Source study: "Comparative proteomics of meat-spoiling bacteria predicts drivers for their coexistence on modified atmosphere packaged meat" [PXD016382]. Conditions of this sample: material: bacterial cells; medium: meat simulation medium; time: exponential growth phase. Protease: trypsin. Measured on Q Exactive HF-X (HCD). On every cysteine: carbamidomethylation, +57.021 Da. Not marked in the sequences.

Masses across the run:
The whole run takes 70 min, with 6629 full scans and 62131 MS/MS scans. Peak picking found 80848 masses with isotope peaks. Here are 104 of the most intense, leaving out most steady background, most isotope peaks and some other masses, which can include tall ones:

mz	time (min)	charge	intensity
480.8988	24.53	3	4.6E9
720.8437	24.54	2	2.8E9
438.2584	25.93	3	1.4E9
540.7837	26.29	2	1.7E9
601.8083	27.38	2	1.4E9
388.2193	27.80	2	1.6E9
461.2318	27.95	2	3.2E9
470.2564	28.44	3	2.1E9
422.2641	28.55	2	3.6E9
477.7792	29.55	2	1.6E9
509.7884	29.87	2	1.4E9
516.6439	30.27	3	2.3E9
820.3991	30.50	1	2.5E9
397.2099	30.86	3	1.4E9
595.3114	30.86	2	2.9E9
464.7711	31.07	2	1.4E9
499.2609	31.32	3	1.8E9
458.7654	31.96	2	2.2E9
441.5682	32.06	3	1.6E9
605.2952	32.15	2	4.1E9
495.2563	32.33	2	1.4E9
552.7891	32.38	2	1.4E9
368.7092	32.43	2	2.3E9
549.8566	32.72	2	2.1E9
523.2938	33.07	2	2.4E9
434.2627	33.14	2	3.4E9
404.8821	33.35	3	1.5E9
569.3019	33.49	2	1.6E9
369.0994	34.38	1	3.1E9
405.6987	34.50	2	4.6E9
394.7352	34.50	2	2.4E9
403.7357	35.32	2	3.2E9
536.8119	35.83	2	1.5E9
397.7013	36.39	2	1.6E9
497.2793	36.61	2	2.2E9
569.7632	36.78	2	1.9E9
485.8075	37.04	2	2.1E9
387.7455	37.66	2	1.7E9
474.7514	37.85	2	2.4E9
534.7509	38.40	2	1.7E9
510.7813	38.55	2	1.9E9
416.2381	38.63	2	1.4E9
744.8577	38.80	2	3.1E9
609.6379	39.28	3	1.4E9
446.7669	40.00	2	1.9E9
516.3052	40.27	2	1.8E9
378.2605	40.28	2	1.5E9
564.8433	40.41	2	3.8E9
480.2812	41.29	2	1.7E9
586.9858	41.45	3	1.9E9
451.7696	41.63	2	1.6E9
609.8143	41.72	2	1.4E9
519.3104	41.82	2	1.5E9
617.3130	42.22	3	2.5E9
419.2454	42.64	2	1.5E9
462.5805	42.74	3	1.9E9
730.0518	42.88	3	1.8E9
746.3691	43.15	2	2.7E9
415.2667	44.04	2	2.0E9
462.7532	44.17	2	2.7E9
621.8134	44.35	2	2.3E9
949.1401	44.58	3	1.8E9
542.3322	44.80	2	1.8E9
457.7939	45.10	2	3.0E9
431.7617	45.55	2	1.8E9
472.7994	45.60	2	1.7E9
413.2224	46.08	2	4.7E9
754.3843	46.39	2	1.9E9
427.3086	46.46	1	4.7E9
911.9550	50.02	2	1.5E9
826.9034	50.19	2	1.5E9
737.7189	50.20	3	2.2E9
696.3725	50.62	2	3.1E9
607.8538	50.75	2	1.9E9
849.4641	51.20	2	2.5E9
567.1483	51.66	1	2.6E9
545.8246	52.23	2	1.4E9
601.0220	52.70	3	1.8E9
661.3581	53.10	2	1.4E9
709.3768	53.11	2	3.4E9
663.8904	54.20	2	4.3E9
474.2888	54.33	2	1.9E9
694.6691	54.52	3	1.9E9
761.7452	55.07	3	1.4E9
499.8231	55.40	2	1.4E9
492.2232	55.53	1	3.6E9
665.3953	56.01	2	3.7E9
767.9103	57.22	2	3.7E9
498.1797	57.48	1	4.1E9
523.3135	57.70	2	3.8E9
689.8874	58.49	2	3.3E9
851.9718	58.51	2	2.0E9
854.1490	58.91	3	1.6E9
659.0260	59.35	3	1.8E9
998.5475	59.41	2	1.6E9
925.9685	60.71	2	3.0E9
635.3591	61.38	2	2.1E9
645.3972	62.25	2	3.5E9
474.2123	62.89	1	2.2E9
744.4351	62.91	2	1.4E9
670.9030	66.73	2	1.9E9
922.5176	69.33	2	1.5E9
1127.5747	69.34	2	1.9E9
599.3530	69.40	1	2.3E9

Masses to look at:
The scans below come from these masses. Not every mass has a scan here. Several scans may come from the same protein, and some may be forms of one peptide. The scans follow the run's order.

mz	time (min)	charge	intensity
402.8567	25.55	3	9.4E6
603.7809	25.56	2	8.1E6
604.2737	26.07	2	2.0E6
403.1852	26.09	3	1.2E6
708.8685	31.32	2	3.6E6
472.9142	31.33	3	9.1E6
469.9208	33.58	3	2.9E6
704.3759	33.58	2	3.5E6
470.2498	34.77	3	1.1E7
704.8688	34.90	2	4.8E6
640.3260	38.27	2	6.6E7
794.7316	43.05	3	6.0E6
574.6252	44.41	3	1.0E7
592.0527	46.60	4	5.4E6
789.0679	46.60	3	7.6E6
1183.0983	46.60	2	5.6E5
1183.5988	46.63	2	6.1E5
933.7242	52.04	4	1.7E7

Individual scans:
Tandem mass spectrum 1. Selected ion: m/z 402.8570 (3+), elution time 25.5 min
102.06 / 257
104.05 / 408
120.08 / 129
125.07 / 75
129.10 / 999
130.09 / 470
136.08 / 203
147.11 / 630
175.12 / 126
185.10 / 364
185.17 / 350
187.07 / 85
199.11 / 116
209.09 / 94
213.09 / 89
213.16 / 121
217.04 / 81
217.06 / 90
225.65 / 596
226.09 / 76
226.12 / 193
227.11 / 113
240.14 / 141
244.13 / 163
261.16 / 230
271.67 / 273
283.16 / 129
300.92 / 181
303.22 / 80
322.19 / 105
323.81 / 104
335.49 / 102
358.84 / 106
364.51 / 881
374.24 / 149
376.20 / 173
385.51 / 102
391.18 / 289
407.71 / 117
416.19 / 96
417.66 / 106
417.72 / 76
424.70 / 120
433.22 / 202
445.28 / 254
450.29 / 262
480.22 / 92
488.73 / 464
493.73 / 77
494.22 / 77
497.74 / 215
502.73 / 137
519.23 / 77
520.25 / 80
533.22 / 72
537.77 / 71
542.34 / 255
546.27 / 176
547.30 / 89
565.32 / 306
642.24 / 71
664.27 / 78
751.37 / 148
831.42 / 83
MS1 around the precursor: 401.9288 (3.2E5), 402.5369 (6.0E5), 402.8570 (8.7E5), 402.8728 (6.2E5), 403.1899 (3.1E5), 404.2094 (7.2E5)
Match: DPENGEDFRK (99%)
From: Peptide ABC transporter substrate-binding protein (RAK27_15790, A0AAW9JWV7)
Fragment ions:
102.06 imm(E)
120.08 imm(F)
129.10 y1-H2O
130.09 y1-NH3
147.11 y1
185.10 a2
213.09 b2
225.65 y3^2
283.16 y4^2
303.22 y2
364.51 y9^3
376.20 y6^2
424.70 y7-NH3^2
433.22 y7^2
450.29 y3
488.73 y8-H2O^2
497.74 y8^2
546.27 y9^2
547.30 y4-H2O
565.32 y4
642.24 b6
751.37 y6
Apparently also in the isolation window: MDKSDSPALNK, 3+, precursor 402.54. Ions: y2 261.16, y3 374.24, y4 445.28, y5 542.34, b6 664.27

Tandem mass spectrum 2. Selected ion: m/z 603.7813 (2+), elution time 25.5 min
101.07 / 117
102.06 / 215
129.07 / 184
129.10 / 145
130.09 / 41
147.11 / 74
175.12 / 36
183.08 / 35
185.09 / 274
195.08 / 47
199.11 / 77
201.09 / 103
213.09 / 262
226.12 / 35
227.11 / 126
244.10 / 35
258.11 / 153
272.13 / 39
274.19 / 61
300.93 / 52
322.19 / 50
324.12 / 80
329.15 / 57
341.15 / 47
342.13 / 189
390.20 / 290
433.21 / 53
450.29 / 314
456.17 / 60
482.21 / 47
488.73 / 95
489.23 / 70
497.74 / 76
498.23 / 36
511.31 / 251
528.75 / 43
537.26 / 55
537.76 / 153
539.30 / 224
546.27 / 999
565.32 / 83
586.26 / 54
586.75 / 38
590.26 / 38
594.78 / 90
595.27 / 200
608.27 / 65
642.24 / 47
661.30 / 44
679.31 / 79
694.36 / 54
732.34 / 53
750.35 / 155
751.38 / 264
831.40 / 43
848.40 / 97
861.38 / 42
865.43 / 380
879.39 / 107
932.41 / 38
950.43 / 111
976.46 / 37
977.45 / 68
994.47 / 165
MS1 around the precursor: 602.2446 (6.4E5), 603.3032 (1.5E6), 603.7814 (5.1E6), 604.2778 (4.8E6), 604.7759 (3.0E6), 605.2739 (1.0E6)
Same neutral mass as scan 1, in a different charge state and at about the same time. The peaks in common include scan 1's b6, y1, y3, y4, y6, y7^2, y8^2 and y9^2.
Match: DPENGEDFRK (99%)
From: Peptide ABC transporter substrate-binding protein (RAK27_15790, A0AAW9JWV7)
Fragment ions:
102.06 imm(E)
129.10 y1-H2O
130.09 y1-NH3
147.11 y1
185.09 a2
195.08 b2-H2O
199.11 internal PE-CO
213.09 b2
227.11 internal PE
244.10 internal EN
324.12 b3-H2O
341.15 internal PEN
342.13 b3
433.21 y7^2
450.29 y3
456.17 b4
488.73 y8-H2O^2
489.23 y8-NH3^2
497.74 y8^2
537.26 y9-H2O^2
537.76 y9-NH3^2
546.27 y9^2
565.32 y4
594.78 p-H2O^2
595.27 p-NH3^2
642.24 b6
694.36 y5
751.38 y6
848.40 y7-NH3
865.43 y7
976.46 y8-H2O
977.45 y8-NH3
994.47 y8

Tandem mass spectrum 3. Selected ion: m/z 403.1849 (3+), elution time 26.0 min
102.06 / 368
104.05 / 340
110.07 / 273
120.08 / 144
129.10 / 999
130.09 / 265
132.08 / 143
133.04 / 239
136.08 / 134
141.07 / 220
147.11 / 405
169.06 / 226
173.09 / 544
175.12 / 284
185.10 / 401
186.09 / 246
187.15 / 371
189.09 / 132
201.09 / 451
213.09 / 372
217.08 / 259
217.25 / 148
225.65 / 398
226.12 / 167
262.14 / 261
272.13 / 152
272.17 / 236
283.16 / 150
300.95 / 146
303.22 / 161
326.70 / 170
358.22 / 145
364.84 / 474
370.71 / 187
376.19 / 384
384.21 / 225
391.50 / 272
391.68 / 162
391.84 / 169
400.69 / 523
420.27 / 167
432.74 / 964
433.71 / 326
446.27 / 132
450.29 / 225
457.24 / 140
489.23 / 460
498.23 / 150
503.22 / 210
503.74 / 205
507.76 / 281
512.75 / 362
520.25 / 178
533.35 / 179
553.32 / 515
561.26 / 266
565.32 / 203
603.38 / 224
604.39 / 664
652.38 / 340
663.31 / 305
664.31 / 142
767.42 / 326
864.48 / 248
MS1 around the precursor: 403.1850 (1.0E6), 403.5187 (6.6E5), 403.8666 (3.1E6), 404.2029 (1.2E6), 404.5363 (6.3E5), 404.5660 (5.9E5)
Against scan 1, the neutral mass is about 0.98 Da heavier. The peaks in common include that scan's b2, y1, y2, y3, y3^2, y4, y4^2 and y6^2. Shifted by that mass, divided by the ion's charge: that scan's y7^2 to 433.71, y8^2 to 498.23, y9^3 to 364.84.
Match: DPEN[+0.9840]GEDFRK (99%)
From: Peptide ABC transporter substrate-binding protein (RAK27_15790, A0AAW9JWV7)
Fragment ions:
102.06 imm(E)
120.08 imm(F)
129.10 y1-H2O
130.09 y1-NH3
147.11 y1
185.10 a2
213.09 b2
225.65 y3^2
283.16 y4^2
303.22 y2
364.84 y9^3
376.19 y6^2
433.71 y7^2
450.29 y3
489.23 y8-H2O^2
498.23 y8^2
565.32 y4

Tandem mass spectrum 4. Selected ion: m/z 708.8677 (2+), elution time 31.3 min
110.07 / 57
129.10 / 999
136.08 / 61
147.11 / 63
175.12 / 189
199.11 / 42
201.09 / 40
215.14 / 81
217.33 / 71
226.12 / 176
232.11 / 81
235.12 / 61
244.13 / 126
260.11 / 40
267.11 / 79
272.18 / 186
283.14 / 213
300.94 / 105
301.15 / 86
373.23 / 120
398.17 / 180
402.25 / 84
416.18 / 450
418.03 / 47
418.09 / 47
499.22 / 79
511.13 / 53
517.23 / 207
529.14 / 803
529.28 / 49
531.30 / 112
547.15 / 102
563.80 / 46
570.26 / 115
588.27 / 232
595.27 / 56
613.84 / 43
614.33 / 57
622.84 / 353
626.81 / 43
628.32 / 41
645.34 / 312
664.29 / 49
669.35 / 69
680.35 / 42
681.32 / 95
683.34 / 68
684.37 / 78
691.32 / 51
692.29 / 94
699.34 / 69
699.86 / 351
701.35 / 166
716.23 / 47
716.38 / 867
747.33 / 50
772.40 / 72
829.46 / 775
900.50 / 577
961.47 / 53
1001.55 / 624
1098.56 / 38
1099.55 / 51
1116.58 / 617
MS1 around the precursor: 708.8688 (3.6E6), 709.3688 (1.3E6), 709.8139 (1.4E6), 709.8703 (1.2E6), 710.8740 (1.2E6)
Match: GDKDTALANENIR (99%)
From: Peptide ABC transporter substrate-binding protein (RAK27_15790, A0AAW9JWV7)
Fragment ions:
175.12 y1
244.13 internal DK
283.14 b3-H2O
301.15 b3
398.17 b4-H2O
402.25 y3
416.18 b4
499.22 b5-H2O
517.23 b5
570.26 b6-H2O
588.27 b6
613.84 y11-H2O^2
614.33 y11-NH3^2
622.84 y11^2
645.34 y5
680.35 y12^2
683.34 b7-H2O
699.86 p-H2O^2
701.35 b7
716.38 y6
772.40 b8
829.46 y7
900.50 y8
1001.55 y9
1098.56 y10-H2O
1099.55 y10-NH3
1116.58 y10

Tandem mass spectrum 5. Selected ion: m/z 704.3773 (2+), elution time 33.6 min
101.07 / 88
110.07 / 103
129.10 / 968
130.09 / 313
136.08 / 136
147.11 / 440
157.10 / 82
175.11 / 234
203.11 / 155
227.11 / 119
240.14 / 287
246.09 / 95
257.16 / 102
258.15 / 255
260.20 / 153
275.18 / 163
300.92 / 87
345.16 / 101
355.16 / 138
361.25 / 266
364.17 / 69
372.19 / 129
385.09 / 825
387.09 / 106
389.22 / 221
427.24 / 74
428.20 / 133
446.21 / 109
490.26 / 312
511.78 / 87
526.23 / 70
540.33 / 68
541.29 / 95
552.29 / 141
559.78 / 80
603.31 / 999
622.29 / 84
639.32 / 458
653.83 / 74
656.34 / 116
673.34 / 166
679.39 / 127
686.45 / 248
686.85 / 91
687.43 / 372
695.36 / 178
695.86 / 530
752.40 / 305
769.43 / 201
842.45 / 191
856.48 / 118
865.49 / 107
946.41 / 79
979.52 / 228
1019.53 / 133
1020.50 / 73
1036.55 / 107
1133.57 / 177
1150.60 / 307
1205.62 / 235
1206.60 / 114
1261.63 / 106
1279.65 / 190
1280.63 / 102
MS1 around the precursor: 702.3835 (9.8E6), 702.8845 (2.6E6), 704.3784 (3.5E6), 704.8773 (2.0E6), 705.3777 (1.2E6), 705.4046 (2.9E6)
Match: KENGNLLSYNQK (99%)
From: Peptide ABC transporter substrate-binding protein (RAK27_15790, A0AAW9JWV7)
Fragment ions:
101.07 imm(Q)
129.10 y1-H2O
130.09 y1-NH3
136.08 imm(Y)
147.11 y1
240.14 b2-H2O
257.16 y2-H2O
258.15 b2
275.18 y2
355.16 b3-NH3
372.19 b3
389.22 y3
526.23 b5-NH3
552.29 y4
622.29 y5-NH3
639.32 y5
656.34 b6
695.36 p-H2O^2
695.86 p-NH3^2
752.40 y6
769.43 b7
856.48 b8
865.49 y7
1019.53 b9
1036.55 y9
1133.57 b10
1150.60 y10
1261.63 b11
1279.65 y11

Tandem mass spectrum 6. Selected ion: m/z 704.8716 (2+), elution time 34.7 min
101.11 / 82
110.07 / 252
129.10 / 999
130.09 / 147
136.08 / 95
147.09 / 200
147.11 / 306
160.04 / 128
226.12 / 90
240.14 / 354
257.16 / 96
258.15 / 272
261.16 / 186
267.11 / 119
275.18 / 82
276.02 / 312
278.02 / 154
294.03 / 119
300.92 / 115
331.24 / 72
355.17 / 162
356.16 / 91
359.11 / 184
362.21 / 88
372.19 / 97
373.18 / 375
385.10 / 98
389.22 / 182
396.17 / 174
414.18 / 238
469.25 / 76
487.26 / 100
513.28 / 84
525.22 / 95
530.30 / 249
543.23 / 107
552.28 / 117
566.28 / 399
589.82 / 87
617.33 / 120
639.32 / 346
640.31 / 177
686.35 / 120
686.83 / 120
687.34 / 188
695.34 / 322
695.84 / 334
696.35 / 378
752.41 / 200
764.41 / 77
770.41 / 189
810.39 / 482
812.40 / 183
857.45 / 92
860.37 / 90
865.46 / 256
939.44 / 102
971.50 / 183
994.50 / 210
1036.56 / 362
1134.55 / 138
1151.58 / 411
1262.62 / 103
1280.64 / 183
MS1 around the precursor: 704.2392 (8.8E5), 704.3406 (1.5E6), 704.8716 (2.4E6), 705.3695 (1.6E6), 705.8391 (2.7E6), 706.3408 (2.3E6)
Relative to scan 5, this peptide measures about 0.99 Da heavier. Shared peaks include scan 5's b2, y1, y2, y3, y4, y5, y6 and y9. Shifted by that mass: scan 5's b3 to 373.18, b7 to 770.41, b8 to 857.45, b10 to 1134.55, b11 to 1262.62.
Match: KEN[+0.9840]GNLLSYNQK (99%)
From: Peptide ABC transporter substrate-binding protein (RAK27_15790, A0AAW9JWV7)
Fragment ions:
101.11 a1
129.10 y1-H2O
130.09 y1-NH3
136.08 imm(Y)
147.11 y1
240.14 b2-H2O
257.16 y2-H2O
258.15 b2
275.18 y2
355.17 b3-H2O
372.19 y3-NH3
373.18 b3
389.22 y3
552.28 y4
639.32 y5
696.35 p-NH3^2
752.41 y6
770.41 b7
857.45 b8
1036.56 y9
1134.55 b10
1151.58 y10
1262.62 b11
1280.64 y11

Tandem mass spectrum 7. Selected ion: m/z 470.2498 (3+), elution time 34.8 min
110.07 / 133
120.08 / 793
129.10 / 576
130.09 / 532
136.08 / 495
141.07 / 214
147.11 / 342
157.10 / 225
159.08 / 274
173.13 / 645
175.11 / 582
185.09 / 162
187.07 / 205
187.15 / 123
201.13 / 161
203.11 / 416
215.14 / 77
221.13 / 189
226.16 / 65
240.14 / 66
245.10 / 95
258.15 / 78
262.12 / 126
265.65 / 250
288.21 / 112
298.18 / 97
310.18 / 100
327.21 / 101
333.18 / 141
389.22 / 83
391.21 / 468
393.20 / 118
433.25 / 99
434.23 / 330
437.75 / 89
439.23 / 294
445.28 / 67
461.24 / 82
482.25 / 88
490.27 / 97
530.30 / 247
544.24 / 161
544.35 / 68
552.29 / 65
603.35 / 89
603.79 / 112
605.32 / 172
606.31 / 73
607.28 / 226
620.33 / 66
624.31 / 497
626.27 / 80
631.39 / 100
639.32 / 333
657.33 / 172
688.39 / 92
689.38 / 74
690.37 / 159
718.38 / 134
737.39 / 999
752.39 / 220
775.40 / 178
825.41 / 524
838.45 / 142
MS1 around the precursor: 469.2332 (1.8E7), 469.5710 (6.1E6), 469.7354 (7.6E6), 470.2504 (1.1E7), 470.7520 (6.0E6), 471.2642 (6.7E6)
The same neutral mass as scan 6, in a different charge state and at about the same time. Recurring here: that scan's b2, y1, y3, y4, y5 and y6.
Match: KEN[+0.9840]GNLLSYNQK (80%) or KENGN[+0.9840]LLSYNQK (15%)
From: Peptide ABC transporter substrate-binding protein (RAK27_15790, A0AAW9JWV7)
Fragment ions under the best match:
129.10 y1-H2O
130.09 y1-NH3
136.08 imm(Y)
147.11 y1
240.14 b2-H2O
258.15 b2
389.22 y3
433.25 y7^2
490.27 y8^2
544.24 b5
552.29 y4
639.32 y5
657.33 b6
752.39 y6

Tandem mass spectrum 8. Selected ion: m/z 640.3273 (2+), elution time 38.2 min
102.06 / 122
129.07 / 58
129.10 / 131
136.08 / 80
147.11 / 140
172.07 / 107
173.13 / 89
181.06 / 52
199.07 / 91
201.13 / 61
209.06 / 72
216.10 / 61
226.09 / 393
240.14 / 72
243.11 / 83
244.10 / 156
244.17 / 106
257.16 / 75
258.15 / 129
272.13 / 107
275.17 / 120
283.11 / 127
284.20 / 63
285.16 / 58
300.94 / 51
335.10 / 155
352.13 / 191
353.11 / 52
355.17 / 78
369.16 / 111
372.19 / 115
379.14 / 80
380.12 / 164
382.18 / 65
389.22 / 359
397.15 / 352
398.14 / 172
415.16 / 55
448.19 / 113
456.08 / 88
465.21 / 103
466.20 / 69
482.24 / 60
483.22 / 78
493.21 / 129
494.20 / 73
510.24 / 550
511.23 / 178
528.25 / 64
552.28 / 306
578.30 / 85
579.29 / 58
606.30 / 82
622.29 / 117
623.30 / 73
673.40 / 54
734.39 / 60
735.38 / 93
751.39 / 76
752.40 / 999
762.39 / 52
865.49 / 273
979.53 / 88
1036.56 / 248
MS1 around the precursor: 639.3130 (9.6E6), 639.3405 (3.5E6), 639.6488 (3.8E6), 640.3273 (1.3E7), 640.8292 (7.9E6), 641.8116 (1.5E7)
Against scan 5, this peptide measures about 128.10 Da lighter. The peaks in common include that scan's y1, y2, y3, y4, y6, y7 and y9. Moved by the same mass: that scan's b3 to 244.10 (b2 here), b6 to 528.25 (b5 here).
Match: ENGNLLSYNQK (99%)
From: Peptide ABC transporter substrate-binding protein (RAK27_15790, A0AAW9JWV7)
Fragment ions:
102.06 a1
129.10 y1-H2O
136.08 imm(Y)
147.11 y1
172.07 internal NG
173.13 internal LS-CO
201.13 internal LS
216.10 a2
226.09 b2-H2O
243.11 internal NQ
244.10 b2
257.16 y2-H2O
258.15 y2-NH3
275.17 y2
283.11 b3-H2O
285.16 internal GNL
372.19 y3-NH3
389.22 y3
397.15 b4-H2O
398.14 b4-NH3
415.16 b4
493.21 internal SYNQ
510.24 b5-H2O
528.25 b5
552.28 y4
622.29 y5-NH3
734.39 y6-H2O
735.38 y6-NH3
752.40 y6
865.49 y7
979.53 y8
1036.56 y9

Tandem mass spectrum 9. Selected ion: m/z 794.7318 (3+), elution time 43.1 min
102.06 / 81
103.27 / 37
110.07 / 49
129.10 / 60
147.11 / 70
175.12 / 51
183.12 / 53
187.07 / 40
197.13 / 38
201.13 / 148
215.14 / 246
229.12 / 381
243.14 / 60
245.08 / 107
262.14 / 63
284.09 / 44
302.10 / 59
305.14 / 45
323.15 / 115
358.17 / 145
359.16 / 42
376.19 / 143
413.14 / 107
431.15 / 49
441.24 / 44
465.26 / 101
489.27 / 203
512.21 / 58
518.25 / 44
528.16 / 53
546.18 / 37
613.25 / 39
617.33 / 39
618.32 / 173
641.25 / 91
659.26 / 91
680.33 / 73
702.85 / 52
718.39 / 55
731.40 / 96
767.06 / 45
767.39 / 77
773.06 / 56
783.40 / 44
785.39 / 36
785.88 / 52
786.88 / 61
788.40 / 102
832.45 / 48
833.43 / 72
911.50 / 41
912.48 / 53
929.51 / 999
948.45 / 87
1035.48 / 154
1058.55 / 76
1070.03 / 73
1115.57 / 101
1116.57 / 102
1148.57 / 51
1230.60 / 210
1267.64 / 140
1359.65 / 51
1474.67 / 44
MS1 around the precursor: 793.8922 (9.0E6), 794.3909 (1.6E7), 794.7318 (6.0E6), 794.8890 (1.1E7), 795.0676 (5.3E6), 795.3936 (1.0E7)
Match: EIGTDKVTLEM[+15.9949]LSDDTENAKR at M+1 (90%)
From: Peptide ABC transporter substrate-binding protein (RAK27_15790, A0AAW9JWV7)
Fragment ions:
102.06 a1
175.12 y1
215.14 a2
243.14 b2
518.25 y9^2
718.39 y6
773.06 p-CH4SO^3
788.40 p-H2O^3
833.43 y7
948.45 y8
1035.48 y9
1070.03 y19^2
1148.57 y10

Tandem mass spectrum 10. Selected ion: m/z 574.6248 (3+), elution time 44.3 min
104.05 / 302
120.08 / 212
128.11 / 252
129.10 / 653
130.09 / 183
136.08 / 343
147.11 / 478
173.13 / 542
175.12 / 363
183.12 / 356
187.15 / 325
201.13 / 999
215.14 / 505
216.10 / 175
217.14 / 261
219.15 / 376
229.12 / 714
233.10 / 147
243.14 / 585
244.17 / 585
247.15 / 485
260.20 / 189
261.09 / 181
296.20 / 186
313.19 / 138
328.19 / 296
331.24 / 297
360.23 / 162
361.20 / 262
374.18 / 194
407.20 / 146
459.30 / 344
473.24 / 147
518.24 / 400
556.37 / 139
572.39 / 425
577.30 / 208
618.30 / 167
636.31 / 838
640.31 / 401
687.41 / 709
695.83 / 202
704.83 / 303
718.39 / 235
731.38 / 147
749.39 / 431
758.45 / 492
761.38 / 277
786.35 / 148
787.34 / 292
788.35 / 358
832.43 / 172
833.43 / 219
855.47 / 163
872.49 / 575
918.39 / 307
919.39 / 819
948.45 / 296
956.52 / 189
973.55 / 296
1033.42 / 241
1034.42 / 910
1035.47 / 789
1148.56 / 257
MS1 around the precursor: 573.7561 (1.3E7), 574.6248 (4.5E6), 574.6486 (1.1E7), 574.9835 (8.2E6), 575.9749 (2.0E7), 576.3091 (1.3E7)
Match: VTLEMLSDDTENAKR (99%)
From: Peptide ABC transporter substrate-binding protein (RAK27_15790, A0AAW9JWV7)
Fragment ions:
104.05 imm(M)
173.13 a2
175.12 y1
183.12 b2-H2O
201.13 b2
296.20 b3-H2O
374.18 internal LEM
518.24 y9^2
640.31 y11^2
695.83 y12-H2O^2
704.83 y12^2
718.39 y6
761.38 y13^2
833.43 y7
948.45 y8
1035.47 y9
1148.56 y10
Apparently also in the isolation window: ATKGDYLTNADIQALK, 3+, precursor 574.65. Ions: y1 147.11, y2 260.20, y3 331.24, y4 459.30, b5 473.24, y5 572.39, b6 636.31, y6 687.41, b7 749.39, y7 758.45, y8 872.49, y9 973.55

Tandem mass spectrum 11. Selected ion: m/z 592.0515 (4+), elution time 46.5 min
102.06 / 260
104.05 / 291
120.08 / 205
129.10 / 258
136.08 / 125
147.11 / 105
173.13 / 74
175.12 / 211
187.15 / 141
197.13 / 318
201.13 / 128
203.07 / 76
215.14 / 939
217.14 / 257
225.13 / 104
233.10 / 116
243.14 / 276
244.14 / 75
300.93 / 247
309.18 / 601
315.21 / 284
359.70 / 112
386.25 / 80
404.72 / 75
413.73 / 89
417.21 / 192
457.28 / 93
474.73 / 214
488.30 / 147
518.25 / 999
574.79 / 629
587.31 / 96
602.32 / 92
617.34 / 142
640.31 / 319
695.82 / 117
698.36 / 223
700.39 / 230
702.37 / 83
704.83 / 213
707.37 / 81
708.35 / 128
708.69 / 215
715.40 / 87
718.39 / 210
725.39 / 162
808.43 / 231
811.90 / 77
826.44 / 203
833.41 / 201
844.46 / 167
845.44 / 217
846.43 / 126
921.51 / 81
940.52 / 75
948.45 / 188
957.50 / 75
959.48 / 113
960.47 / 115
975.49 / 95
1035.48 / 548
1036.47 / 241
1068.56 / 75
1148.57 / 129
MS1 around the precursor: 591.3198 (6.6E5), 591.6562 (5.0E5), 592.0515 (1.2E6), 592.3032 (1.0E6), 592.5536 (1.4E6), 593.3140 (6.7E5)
Relative to scan 10, the neutral mass is about 643.32 Da heavier. Shared peaks include scan 10's y1, y6, y8, y9, y9^2, y10, y11^2 and y12^2. Shifted by that mass: scan 10's b2 to 844.46 (b8 here).
Match: EIGTDKVTLEMLSDDTENAKR (99%)
From: Peptide ABC transporter substrate-binding protein (RAK27_15790, A0AAW9JWV7)
Fragment ions:
102.06 a1
104.05 imm(M)
173.13 internal VT-CO
175.12 y1
201.13 internal VT
203.07 internal SD
215.14 a2
225.13 b2-H2O
243.14 b2
359.70 y6^2
413.73 b8-H2O^2
417.21 y7^2
474.73 y8^2
488.30 y4
518.25 y9^2
574.79 y10^2
617.34 y5
640.31 y11^2
695.82 y12-H2O^2
704.83 y12^2
708.35 y19^3
708.69 y19^3 isotope
718.39 y6
725.39 b7-H2O
811.90 y14^2
826.44 b8-H2O
844.46 b8
948.45 y8
1035.48 y9
1068.56 b10-H2O
1148.57 y10

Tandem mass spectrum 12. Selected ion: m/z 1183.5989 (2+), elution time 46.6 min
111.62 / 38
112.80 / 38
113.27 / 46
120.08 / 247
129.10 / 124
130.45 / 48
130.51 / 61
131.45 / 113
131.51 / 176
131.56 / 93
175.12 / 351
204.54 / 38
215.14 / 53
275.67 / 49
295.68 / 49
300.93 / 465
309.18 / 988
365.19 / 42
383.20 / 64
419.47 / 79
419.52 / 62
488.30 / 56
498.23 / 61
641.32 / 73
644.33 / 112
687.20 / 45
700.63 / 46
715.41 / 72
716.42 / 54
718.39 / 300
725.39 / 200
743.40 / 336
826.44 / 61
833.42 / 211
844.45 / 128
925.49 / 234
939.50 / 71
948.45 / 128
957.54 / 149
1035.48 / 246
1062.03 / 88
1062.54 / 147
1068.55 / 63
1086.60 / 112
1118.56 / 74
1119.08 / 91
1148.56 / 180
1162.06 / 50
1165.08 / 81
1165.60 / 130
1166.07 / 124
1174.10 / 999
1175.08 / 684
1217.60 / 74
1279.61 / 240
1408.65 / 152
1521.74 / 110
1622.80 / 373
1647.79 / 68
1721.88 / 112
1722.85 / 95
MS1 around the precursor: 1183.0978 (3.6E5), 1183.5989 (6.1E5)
Match: EIGTDKVTLEMLSDDTENAKR at M+1 (99%)
From: Peptide ABC transporter substrate-binding protein (RAK27_15790, A0AAW9JWV7)
Fragment ions:
175.12 y1
215.14 a2
383.20 b4-H2O
488.30 y4
498.23 b5-H2O
644.33 b6
715.41 a7
718.39 y6
725.39 b7-H2O
743.40 b7
826.44 b8-H2O
833.42 y7
844.45 b8
925.49 y16^2
948.45 y8
957.54 b9
1035.48 y9
1062.03 y19^2
1062.54 y19^2 isotope
1086.60 b10
1118.56 y20^2
1148.56 y10
1174.10 p-H2O^2
1217.60 b11
1279.61 y11
1408.65 y12
1521.74 y13
1622.80 y14
1647.79 b15
1721.88 y15

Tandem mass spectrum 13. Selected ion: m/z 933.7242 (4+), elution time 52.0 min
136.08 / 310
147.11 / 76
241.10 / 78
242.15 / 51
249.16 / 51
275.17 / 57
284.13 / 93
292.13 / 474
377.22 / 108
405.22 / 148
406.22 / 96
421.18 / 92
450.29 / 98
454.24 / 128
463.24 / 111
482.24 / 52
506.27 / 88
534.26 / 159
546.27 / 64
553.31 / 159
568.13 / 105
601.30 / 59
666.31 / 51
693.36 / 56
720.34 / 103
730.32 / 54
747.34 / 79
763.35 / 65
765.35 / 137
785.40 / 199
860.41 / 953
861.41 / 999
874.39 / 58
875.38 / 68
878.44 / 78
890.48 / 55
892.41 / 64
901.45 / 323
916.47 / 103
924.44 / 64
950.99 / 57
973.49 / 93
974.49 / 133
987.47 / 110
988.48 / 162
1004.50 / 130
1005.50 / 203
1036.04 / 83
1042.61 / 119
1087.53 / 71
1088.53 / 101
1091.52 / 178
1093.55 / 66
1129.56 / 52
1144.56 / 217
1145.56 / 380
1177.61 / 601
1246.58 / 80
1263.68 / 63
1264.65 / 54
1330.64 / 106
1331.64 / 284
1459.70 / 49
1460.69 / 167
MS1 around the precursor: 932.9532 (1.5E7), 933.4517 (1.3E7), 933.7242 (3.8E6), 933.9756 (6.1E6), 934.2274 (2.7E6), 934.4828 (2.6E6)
Match: QAYSDTVLQNGSIPADGLVPEGLAKDPENGEDFRK at M+1 (85%) or QAYSDTVLQN[+0.9840]GSIPADGLVPEGLAKDPENGEDFRK (5%)
From: Peptide ABC transporter substrate-binding protein (RAK27_15790, A0AAW9JWV7)
Fragment ions under the best match:
136.08 imm(Y)
147.11 y1
242.15 internal LQ
284.13 internal PAD
450.29 y3
454.24 internal PADGL
546.27 y9^2
553.31 internal PADGLV
601.30 y16^3
747.34 b7-H2O
765.35 b7
785.40 y22^3
861.41 b8-NH3
878.44 b8
901.45 y16^2
950.99 y17^2
988.48 b9-H2O
1036.04 y19^2
1091.52 y9
1093.55 y20^2
1177.61 y22^2
1246.58 b12-H2O

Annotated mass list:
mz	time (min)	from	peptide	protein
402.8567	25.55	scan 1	DPENGEDFRK	Peptide ABC transporter substrate-binding protein (A0AAW9JWV7)
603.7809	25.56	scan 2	DPENGEDFRK	Peptide ABC transporter substrate-binding protein (A0AAW9JWV7)
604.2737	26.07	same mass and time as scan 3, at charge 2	DPEN[+0.9840]GEDFRK	Peptide ABC transporter substrate-binding protein (A0AAW9JWV7)
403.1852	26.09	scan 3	DPEN[+0.9840]GEDFRK	Peptide ABC transporter substrate-binding protein (A0AAW9JWV7)
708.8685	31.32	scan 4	GDKDTALANENIR	Peptide ABC transporter substrate-binding protein (A0AAW9JWV7)
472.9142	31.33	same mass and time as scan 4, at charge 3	GDKDTALANENIR	Peptide ABC transporter substrate-binding protein (A0AAW9JWV7)
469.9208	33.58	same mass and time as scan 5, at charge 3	KENGNLLSYNQK	Peptide ABC transporter substrate-binding protein (A0AAW9JWV7)
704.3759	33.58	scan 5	KENGNLLSYNQK	Peptide ABC transporter substrate-binding protein (A0AAW9JWV7)
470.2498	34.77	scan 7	KEN[+0.9840]GNLLSYNQK (site uncertain)	Peptide ABC transporter substrate-binding protein (A0AAW9JWV7)
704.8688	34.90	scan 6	KEN[+0.9840]GNLLSYNQK	Peptide ABC transporter substrate-binding protein (A0AAW9JWV7)
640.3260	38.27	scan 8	ENGNLLSYNQK	Peptide ABC transporter substrate-binding protein (A0AAW9JWV7)
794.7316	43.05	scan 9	EIGTDKVTLEM[+15.9949]LSDDTENAKR at M+1	Peptide ABC transporter substrate-binding protein (A0AAW9JWV7)
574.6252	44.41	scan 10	VTLEMLSDDTENAKR	Peptide ABC transporter substrate-binding protein (A0AAW9JWV7)
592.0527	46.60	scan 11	EIGTDKVTLEMLSDDTENAKR	Peptide ABC transporter substrate-binding protein (A0AAW9JWV7)
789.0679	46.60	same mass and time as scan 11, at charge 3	EIGTDKVTLEMLSDDTENAKR	Peptide ABC transporter substrate-binding protein (A0AAW9JWV7)
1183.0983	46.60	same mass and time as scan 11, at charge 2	EIGTDKVTLEMLSDDTENAKR	Peptide ABC transporter substrate-binding protein (A0AAW9JWV7)
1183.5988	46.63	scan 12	EIGTDKVTLEMLSDDTENAKR at M+1	Peptide ABC transporter substrate-binding protein (A0AAW9JWV7)
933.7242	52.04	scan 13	QAYSDTVLQNGSIPADGLVPEGLAKDPENGEDFRK at M+1	Peptide ABC transporter substrate-binding protein (A0AAW9JWV7)

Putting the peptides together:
- Scans 1, 2, 3, 4, 5, 6, 7, 8, 9, 10, 11, 12 and 13: 7 peptides of Peptide ABC transporter substrate-binding protein (RAK27_15790, A0AAW9JWV7). These scans cover residues 316-328, 338-383 and 395-415 of its 562 residues.